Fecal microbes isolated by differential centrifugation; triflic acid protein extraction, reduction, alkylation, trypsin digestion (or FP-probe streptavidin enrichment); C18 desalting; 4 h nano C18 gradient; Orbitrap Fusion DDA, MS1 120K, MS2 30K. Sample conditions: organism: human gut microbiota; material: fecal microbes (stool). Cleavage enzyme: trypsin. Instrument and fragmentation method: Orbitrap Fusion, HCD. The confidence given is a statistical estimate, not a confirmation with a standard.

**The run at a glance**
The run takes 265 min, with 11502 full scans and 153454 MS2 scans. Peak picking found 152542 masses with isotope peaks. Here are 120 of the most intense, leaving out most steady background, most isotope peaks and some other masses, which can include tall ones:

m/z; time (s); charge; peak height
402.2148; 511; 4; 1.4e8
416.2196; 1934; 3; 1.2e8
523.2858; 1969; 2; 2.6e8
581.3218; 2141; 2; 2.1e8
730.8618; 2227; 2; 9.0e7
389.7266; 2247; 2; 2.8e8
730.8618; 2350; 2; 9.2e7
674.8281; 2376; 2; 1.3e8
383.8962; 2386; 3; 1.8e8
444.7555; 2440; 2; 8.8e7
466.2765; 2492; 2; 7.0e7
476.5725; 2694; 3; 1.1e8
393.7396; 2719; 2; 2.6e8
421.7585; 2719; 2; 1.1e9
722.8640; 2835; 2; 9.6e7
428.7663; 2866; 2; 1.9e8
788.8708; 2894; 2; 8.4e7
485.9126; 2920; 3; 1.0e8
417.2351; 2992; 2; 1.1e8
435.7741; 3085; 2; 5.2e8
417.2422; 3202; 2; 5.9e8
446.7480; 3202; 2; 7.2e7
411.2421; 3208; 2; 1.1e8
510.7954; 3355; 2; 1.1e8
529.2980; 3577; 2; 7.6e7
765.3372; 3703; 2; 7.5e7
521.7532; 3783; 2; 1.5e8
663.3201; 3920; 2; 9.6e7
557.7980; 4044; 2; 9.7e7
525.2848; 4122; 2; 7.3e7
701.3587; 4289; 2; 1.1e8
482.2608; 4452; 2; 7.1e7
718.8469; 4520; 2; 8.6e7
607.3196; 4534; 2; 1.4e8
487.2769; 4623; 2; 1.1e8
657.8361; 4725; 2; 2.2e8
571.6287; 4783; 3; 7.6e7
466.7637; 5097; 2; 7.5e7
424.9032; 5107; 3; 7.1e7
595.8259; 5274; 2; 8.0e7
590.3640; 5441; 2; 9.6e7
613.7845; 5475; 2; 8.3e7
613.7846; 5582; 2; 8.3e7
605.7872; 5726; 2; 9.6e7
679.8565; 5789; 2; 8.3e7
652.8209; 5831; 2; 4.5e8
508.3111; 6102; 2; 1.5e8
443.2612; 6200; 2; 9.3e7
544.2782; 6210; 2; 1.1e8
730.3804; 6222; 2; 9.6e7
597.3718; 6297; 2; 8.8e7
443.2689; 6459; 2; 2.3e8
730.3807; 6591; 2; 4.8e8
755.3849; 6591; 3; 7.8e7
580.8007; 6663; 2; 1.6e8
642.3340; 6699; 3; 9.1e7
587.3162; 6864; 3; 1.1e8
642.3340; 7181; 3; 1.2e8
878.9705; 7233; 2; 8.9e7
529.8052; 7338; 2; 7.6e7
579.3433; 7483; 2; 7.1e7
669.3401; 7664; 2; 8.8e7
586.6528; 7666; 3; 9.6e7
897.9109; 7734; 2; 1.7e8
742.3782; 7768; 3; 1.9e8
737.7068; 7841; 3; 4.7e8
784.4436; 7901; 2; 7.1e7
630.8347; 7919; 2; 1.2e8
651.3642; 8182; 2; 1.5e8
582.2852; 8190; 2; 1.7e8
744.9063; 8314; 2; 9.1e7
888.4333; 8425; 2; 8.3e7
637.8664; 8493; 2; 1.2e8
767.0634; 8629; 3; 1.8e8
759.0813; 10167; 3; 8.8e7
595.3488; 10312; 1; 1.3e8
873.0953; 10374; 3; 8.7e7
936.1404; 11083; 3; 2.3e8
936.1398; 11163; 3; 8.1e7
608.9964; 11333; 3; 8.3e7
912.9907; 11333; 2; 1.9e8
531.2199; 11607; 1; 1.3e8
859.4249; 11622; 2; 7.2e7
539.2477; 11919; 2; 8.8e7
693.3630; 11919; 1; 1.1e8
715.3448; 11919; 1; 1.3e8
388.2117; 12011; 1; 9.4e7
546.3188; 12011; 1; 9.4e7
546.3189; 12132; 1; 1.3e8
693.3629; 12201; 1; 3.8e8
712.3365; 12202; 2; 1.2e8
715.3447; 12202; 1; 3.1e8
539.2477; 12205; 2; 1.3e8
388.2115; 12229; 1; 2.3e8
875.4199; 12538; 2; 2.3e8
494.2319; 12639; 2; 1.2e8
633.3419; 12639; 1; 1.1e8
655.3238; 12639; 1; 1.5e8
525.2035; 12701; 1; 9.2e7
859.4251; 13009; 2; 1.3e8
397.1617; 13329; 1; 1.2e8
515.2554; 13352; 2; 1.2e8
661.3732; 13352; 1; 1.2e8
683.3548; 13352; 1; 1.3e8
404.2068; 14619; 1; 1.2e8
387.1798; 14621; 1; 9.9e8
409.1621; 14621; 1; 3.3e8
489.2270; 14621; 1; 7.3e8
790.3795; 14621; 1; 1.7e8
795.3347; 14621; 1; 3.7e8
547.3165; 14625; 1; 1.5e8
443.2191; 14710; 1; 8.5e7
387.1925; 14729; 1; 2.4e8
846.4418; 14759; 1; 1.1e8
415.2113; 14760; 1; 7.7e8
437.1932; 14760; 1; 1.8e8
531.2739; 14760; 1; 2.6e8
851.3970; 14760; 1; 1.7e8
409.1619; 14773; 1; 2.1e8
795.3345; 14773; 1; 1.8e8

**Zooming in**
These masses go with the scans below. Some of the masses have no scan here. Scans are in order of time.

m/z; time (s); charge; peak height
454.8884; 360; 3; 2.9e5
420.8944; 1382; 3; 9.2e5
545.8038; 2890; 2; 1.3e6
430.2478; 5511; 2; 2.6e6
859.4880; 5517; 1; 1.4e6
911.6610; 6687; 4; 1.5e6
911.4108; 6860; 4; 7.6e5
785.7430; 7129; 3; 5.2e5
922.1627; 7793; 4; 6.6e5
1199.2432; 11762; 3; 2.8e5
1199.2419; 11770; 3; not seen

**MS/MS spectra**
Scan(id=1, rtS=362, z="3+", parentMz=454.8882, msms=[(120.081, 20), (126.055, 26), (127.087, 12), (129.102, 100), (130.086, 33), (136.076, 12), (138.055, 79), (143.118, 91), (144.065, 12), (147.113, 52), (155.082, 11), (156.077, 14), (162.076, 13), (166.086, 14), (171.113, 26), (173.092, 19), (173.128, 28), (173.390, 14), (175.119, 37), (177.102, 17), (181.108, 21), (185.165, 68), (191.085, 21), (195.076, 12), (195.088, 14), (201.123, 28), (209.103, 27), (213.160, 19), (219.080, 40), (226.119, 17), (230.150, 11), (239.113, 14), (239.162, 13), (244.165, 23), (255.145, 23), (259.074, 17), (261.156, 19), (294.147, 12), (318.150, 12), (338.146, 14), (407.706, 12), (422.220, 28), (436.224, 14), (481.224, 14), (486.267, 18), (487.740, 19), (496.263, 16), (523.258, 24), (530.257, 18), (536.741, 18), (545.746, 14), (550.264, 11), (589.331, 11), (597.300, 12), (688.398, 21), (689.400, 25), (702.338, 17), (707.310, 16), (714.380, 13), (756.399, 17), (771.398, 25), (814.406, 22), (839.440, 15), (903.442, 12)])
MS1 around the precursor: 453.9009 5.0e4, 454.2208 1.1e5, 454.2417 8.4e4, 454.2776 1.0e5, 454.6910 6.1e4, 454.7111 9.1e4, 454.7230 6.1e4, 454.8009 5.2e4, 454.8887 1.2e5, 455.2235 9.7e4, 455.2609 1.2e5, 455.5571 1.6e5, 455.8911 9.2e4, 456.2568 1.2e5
Candidate: AVM[+15.9949]AAM[+15.9949]GSHLTNK (confidence 0.99)
What each peak is: 147.113 y1 | 261.156 y2 | 756.399 y7 | 903.442 y8 | 487.740 y9(2+) | 523.258 y10(2+) | 171.113 b2 | 318.150 b3 | 129.102 y1-18 | 130.086 y1-17 | 173.092 y3-17(2+) | 839.440 y8-64 | 143.118 a2

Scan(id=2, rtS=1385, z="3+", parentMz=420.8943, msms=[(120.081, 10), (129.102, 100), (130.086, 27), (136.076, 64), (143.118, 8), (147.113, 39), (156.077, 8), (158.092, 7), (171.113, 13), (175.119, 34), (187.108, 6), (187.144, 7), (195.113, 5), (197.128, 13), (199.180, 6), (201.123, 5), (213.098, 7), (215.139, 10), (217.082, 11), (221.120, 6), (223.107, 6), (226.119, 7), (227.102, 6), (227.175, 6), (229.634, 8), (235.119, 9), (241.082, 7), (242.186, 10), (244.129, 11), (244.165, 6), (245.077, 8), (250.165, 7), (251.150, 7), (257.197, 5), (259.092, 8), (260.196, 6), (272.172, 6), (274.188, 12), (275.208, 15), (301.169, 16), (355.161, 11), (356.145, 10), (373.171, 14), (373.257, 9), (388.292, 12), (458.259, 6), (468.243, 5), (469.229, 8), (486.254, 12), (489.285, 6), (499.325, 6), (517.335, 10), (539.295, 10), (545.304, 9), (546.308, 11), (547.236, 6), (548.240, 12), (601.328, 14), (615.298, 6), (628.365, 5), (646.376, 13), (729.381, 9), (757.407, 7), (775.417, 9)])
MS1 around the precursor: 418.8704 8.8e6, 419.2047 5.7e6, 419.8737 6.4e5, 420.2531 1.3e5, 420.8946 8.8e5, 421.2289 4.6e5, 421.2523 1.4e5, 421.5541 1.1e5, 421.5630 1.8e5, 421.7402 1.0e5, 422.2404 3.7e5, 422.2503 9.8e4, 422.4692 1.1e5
Candidate: KDEIEEELKK (confidence 0.99)
What each peak is: 147.113 y1 | 275.208 y2 | 388.292 y3 | 517.335 y4 | 646.376 y5 | 775.417 y6 | 244.129 b2 | 373.171 b3 | 486.254 b4 | 615.298 b5 | 129.102 y1-18 | 130.086 y1-17 | 257.197 y2-18 | 499.325 y4-18 | 250.165 y4-18(2+) | 628.365 y5-18 | 757.407 y6-18 | 226.119 b2-18 | 227.102 b2-17 | 355.161 b3-18 | 356.145 b3-17 | 468.243 b4-18 | 469.229 b4-17 | 235.119 b4-17(2+) | 458.259 a4

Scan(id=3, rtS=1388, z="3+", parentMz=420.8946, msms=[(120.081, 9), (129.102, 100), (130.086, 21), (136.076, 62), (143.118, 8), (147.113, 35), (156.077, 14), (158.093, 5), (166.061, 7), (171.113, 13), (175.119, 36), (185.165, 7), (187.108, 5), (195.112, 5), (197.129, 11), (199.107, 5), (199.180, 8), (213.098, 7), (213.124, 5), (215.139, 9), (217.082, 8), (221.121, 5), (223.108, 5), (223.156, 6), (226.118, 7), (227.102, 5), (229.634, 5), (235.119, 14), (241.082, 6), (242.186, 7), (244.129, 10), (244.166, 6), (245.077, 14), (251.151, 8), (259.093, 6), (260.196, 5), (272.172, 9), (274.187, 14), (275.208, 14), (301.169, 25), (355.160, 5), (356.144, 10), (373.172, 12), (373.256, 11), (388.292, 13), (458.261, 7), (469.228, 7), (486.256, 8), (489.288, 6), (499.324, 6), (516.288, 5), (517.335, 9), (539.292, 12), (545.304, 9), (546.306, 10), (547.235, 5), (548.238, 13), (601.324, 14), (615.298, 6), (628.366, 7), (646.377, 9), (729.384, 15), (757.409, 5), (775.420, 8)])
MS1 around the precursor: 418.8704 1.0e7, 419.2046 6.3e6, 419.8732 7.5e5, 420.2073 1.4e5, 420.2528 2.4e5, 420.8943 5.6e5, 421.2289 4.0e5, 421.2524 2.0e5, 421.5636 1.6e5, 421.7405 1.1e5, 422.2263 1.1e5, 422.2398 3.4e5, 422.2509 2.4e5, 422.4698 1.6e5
Same precursor as scan 2 and at about the same time. Shared peaks include scan 2's b4, b5, y1, y2, y3, y4, y5 and y6.
Candidate: KDEIEEELKK (confidence 0.99)
What each peak is: 147.113 y1 | 275.208 y2 | 388.292 y3 | 517.335 y4 | 646.377 y5 | 775.420 y6 | 244.129 b2 | 373.172 b3 | 486.256 b4 | 615.298 b5 | 129.102 y1-18 | 130.086 y1-17 | 499.324 y4-18 | 628.366 y5-18 | 757.409 y6-18 | 226.118 b2-18 | 227.102 b2-17 | 355.160 b3-18 | 356.144 b3-17 | 469.228 b4-17 | 235.119 b4-17(2+) | 458.261 a4

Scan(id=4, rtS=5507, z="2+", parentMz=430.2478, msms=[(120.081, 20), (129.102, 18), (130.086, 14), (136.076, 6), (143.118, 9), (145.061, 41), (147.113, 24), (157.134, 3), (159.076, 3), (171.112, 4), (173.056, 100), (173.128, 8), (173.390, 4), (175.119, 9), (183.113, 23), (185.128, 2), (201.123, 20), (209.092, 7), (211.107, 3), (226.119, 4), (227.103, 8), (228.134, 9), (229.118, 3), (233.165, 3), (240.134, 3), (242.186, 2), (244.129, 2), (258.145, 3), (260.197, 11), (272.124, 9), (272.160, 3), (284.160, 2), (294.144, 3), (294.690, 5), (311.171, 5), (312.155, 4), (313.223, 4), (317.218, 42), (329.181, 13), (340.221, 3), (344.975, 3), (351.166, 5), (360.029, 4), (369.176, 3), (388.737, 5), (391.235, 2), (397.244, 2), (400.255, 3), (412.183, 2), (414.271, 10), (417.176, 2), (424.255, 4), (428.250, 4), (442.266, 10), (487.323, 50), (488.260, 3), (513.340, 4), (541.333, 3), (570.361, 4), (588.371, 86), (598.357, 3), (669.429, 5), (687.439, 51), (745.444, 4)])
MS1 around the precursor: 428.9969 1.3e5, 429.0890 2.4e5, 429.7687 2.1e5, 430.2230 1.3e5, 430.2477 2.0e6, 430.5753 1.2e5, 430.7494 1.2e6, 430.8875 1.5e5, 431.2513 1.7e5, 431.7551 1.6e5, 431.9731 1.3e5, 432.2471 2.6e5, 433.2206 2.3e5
Candidate: [+43.0058]-EVTGLGLK (confidence 0.90)
What each peak is: 147.113 y1 | 260.197 y2 | 317.218 y3 | 487.323 y5 | 588.371 y6 | 294.690 y6(2+) | 687.439 y7 | 173.056 b1 | 272.124 b2 | 129.102 y1-18 | 130.086 y1-17 | 242.186 y2-18 | 570.361 y6-18 | 669.429 y7-18 | 412.183 b4-18 | 145.061 a1 | 244.129 a2 | 143.118 int GL-28 | 159.076 int TG | 171.112 int GL | 173.128 int VT-28 | 183.113 int VT-18 | 201.123 int VT | 228.134 int GLG | 240.134 int VTG-18 | 258.145 int VTG | 272.160 int TGL | 329.181 int TGLG

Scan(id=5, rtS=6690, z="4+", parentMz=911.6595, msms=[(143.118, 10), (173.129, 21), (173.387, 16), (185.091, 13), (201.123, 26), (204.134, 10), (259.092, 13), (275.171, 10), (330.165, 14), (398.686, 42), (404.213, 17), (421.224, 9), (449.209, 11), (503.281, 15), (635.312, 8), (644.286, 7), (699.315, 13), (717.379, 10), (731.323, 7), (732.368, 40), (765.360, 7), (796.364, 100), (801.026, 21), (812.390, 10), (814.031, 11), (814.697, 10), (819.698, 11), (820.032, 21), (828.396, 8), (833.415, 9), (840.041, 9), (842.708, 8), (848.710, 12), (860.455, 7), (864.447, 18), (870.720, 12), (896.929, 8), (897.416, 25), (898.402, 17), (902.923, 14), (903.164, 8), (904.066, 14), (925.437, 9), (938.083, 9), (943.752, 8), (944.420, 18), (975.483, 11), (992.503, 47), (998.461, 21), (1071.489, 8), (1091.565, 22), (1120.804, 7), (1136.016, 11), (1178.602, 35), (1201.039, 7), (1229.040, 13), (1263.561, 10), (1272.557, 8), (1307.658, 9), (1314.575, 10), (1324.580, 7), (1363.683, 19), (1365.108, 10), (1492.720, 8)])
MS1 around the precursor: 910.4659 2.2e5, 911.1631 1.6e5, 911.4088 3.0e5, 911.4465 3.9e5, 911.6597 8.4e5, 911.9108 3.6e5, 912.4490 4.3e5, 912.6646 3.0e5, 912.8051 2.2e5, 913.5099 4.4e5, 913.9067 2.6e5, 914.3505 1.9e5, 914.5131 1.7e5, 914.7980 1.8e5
Candidate: GLIYDRPNHDNFNVHGYEEEGSTTTPYDM[+15.9949]VR via the M+1 peak (confidence 0.90)
What each peak is: 421.224 y3 | 699.315 y5 | 796.364 y6 | 398.686 y6(2+) | 897.416 y7 | 449.209 y7(2+) | 998.461 y8 | 828.396 b14(2+) | 896.929 b15(2+) | 925.437 b16(2+) | 1071.489 b18(2+) | 1136.016 b19(2+) | 1229.040 b21(2+) | 819.698 b21(3+) | 1272.557 b22(2+) | 848.710 b22(3+) | 635.312 y5-64 | 732.368 y6-64 | 833.415 y7-64 | 1263.561 b22-18(2+) | 1314.575 b23-17(2+) | 1365.108 b24-17(2+) | 143.118 a2 | 820.032 b21(3+) M+1

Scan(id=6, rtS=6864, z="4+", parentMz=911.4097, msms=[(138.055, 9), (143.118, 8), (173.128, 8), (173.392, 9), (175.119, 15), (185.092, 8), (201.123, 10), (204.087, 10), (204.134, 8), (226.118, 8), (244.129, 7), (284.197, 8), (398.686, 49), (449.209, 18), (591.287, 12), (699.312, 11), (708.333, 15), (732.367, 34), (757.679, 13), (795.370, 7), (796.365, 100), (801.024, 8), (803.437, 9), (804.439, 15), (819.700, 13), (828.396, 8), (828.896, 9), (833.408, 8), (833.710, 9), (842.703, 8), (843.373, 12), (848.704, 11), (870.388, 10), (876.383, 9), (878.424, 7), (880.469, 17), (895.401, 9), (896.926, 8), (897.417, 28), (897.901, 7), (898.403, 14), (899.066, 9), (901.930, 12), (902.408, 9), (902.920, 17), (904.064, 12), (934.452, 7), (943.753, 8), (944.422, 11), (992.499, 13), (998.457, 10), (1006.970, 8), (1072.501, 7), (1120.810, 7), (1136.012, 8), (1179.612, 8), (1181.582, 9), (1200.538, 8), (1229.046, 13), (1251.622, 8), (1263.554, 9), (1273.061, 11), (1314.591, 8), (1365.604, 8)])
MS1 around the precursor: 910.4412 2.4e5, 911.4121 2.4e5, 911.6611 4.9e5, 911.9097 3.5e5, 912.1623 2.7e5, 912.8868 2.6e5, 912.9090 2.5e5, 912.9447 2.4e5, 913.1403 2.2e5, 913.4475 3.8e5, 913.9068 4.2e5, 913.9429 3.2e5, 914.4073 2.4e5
Candidate: GLIYDRPNHDNFNVHGYEEEGSTTTPYDM[+15.9949]VR (confidence 0.90)
What each peak is: 175.119 y1 | 699.312 y5 | 796.365 y6 | 398.686 y6(2+) | 897.417 y7 | 449.209 y7(2+) | 998.457 y8 | 284.197 b3 | 591.287 b10(2+) | 828.396 b14(2+) | 896.926 b15(2+) | 1006.970 b17(2+) | 1136.012 b19(2+) | 757.679 b19(3+) | 1200.538 b20(2+) | 1229.046 b21(2+) | 819.700 b21(3+) | 848.704 b22(3+) | 732.367 y6-64 | 1263.554 b22-18(2+) | 143.118 a2 | 828.896 b14(2+) M+1

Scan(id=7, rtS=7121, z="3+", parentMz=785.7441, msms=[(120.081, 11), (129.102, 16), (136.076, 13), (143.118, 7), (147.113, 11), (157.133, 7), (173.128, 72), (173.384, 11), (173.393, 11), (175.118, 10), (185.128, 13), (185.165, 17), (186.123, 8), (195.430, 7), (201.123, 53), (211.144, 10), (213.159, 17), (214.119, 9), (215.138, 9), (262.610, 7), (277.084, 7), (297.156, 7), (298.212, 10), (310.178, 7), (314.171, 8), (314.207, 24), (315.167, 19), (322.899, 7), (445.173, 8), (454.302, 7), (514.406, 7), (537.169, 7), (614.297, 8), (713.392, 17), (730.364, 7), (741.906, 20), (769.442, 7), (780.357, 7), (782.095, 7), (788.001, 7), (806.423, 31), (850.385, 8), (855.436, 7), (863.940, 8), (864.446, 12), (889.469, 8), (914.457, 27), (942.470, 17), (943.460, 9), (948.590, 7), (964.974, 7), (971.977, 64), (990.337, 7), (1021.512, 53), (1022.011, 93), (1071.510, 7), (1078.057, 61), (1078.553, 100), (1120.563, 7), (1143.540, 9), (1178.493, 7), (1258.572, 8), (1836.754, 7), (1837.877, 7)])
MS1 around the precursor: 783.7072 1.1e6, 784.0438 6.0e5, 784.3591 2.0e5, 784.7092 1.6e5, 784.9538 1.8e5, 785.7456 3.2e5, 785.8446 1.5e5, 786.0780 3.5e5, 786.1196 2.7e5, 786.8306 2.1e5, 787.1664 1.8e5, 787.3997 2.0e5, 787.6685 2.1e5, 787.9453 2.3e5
Candidate: TVIVDTDEGPRPGTTAESLAGLR (confidence 0.90)
What each peak is: 175.118 y1 | 713.392 y14(2+) | 741.906 y15(2+) | 806.423 y16(2+) | 863.940 y17(2+) | 914.457 y18(2+) | 971.977 y19(2+) | 1021.512 y20(2+) | 1078.057 y21(2+) | 201.123 b2 | 314.207 b3 | 855.436 y17-17(2+) | 173.128 a2 | 157.133 int LA-28 | 185.128 int LA | 185.165 int VI-28 | 213.159 int VI | 864.446 y17(2+) M+1 | 1022.011 y20(2+) M+1 | 1078.553 y21(2+) M+1

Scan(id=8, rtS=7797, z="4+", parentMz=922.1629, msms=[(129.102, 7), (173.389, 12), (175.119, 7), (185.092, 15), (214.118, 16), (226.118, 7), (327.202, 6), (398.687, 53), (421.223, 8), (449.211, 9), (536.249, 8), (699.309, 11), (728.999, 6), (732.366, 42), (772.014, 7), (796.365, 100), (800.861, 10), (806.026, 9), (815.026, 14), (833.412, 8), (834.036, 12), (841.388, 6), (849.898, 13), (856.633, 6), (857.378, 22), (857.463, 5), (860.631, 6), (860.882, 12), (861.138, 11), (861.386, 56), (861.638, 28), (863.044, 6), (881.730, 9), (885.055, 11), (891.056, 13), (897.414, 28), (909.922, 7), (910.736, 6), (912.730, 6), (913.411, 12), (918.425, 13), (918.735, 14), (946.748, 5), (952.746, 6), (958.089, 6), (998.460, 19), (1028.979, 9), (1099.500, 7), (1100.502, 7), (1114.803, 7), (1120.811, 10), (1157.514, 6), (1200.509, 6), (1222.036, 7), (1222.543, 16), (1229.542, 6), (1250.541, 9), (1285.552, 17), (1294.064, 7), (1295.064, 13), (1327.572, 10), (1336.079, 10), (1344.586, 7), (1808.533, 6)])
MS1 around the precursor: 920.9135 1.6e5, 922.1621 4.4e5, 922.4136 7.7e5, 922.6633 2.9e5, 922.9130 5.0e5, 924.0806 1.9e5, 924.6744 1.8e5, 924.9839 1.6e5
Against scan 6, the neutral mass is about 43.01 Da heavier. Recurring here: that scan's y1, y5, y6, y6(2+), y7, y7(2+) and y8. Moved by the same mass, divided by the ion's charge: that scan's b3 to 327.202, b14(2+) to 849.898, b15(2+) to 918.425, b19(2+) to 1157.514, b19(3+) to 772.014.
Candidate: [+43.0058]-GLIYDRPNHDNFNVHGYEEEGSTTTPYDM[+15.9949]VR (confidence 0.80)
What each peak is: 175.119 y1 | 421.223 y3 | 536.249 y4 | 699.309 y5 | 796.365 y6 | 398.687 y6(2+) | 897.414 y7 | 449.211 y7(2+) | 998.460 y8 | 1099.500 y9 | 214.118 b2 | 327.202 b3 | 849.898 b14(2+) | 918.425 b15(2+) | 728.999 b18(3+) | 1157.514 b19(2+) | 772.014 b19(3+) | 1222.036 b20(2+) | 815.026 b20(3+) | 1250.541 b21(2+) | 834.036 b21(3+) | 1294.064 b22(2+) | 863.044 b22(3+) | 1344.586 b23(2+) | 732.366 y6-64 | 833.412 y7-64 | 841.388 b14-17(2+) | 909.922 b15-17(2+) | 1285.552 b22-17(2+) | 1336.079 b23-17(2+) | 1100.502 y9 M+1 | 1222.543 b20(2+) M+1

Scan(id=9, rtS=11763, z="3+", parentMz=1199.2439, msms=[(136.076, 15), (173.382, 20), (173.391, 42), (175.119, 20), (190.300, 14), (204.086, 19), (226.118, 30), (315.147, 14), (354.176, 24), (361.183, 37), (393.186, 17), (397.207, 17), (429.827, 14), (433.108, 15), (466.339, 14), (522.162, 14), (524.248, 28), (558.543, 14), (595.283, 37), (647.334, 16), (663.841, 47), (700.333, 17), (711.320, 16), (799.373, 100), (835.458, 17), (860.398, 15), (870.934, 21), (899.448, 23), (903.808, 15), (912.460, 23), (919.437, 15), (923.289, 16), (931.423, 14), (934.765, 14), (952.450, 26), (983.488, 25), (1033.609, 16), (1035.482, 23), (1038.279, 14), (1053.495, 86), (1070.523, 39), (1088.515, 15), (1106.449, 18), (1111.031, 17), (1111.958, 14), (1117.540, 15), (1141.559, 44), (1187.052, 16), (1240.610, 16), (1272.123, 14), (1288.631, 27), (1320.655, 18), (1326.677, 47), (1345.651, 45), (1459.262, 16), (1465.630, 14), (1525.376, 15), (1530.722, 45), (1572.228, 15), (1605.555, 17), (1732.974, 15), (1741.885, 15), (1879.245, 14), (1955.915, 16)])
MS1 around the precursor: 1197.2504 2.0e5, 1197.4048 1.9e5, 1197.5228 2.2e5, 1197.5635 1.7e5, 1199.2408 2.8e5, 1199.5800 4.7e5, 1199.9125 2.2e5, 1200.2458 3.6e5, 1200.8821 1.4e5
Candidate: TPGHPEYGLTPGIEM[+15.9949]TTGPLGQGFASAIGFAYGER (confidence 0.99)
What each peak is: 175.119 y1 | 361.183 y3 | 524.248 y4 | 595.283 y5 | 799.373 y7 | 912.460 y8 | 983.488 y9 | 1070.523 y10 | 1141.559 y11 | 1288.631 y12 | 1345.651 y13 | 1530.722 y15 | 870.934 y17(2+) | 899.448 y18(2+) | 1272.123 y25(2+) | 393.186 b4 | 952.450 b9 | 1053.495 b10 | 1320.655 b13 | 1035.482 b10-18 | 919.437 b18-18(2+) | 1117.540 b22-17(2+) | 397.207 int PGIE | 136.076 imm Y

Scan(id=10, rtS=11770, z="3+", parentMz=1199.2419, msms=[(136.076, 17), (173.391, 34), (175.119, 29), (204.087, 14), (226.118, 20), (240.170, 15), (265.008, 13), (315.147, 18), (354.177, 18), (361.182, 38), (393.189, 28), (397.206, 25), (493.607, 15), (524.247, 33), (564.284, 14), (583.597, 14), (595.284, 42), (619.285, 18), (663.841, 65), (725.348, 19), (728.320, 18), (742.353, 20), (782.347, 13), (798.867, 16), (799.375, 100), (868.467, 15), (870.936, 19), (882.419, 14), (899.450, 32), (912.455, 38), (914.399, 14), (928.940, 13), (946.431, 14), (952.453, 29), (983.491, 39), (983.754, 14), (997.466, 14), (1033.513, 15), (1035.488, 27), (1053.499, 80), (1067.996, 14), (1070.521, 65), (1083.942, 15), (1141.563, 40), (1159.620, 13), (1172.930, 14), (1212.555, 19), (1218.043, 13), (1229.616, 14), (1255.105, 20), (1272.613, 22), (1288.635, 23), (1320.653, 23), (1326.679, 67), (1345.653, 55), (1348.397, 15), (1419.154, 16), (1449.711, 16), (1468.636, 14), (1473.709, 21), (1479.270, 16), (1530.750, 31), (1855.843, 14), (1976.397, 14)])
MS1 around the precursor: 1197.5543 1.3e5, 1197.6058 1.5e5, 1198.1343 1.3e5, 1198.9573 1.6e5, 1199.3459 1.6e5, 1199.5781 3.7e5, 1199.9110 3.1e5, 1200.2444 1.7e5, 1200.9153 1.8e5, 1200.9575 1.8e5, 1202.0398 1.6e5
Same precursor as scan 9 and at about the same time. The peaks in common include scan 9's y9, y10, y11, y12, y13, y15, y17(2+) and y18(2+).
Candidate: TPGHPEYGLTPGIEM[+15.9949]TTGPLGQGFASAIGFAYGER (confidence 0.99)
What each peak is: 175.119 y1 | 361.182 y3 | 524.247 y4 | 595.284 y5 | 742.353 y6 | 799.375 y7 | 912.455 y8 | 983.491 y9 | 1070.521 y10 | 1141.563 y11 | 1288.635 y12 | 1345.653 y13 | 1473.709 y14 | 1530.750 y15 | 870.936 y17(2+) | 899.450 y18(2+) | 393.189 b4 | 619.285 b6 | 782.347 b7 | 952.453 b9 | 1053.499 b10 | 1320.653 b13 | 1449.711 b14 | 725.348 b14(2+) | 798.867 b15(2+) | 1855.843 b18 | 1033.513 b20(2+) | 1035.488 b10-18 | 1255.105 b25-17(2+) | 397.206 int PGIE | 136.076 imm Y

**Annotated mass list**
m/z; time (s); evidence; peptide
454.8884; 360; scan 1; AVM[+15.9949]AAM[+15.9949]GSHLTNK
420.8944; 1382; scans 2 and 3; KDEIEEELKK
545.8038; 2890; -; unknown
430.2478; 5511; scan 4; [+43.0058]-EVTGLGLK
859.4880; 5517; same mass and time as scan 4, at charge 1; [+43.0058]-EVTGLGLK
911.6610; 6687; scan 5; GLIYDRPNHDNFNVHGYEEEGSTTTPYDM[+15.9949]VR via the M+1 peak
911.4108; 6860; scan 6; GLIYDRPNHDNFNVHGYEEEGSTTTPYDM[+15.9949]VR
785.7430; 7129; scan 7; TVIVDTDEGPRPGTTAESLAGLR
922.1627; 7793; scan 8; [+43.0058]-GLIYDRPNHDNFNVHGYEEEGSTTTPYDM[+15.9949]VR (uncertain)
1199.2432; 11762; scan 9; TPGHPEYGLTPGIEM[+15.9949]TTGPLGQGFASAIGFAYGER
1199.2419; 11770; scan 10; TPGHPEYGLTPGIEM[+15.9949]TTGPLGQGFASAIGFAYGER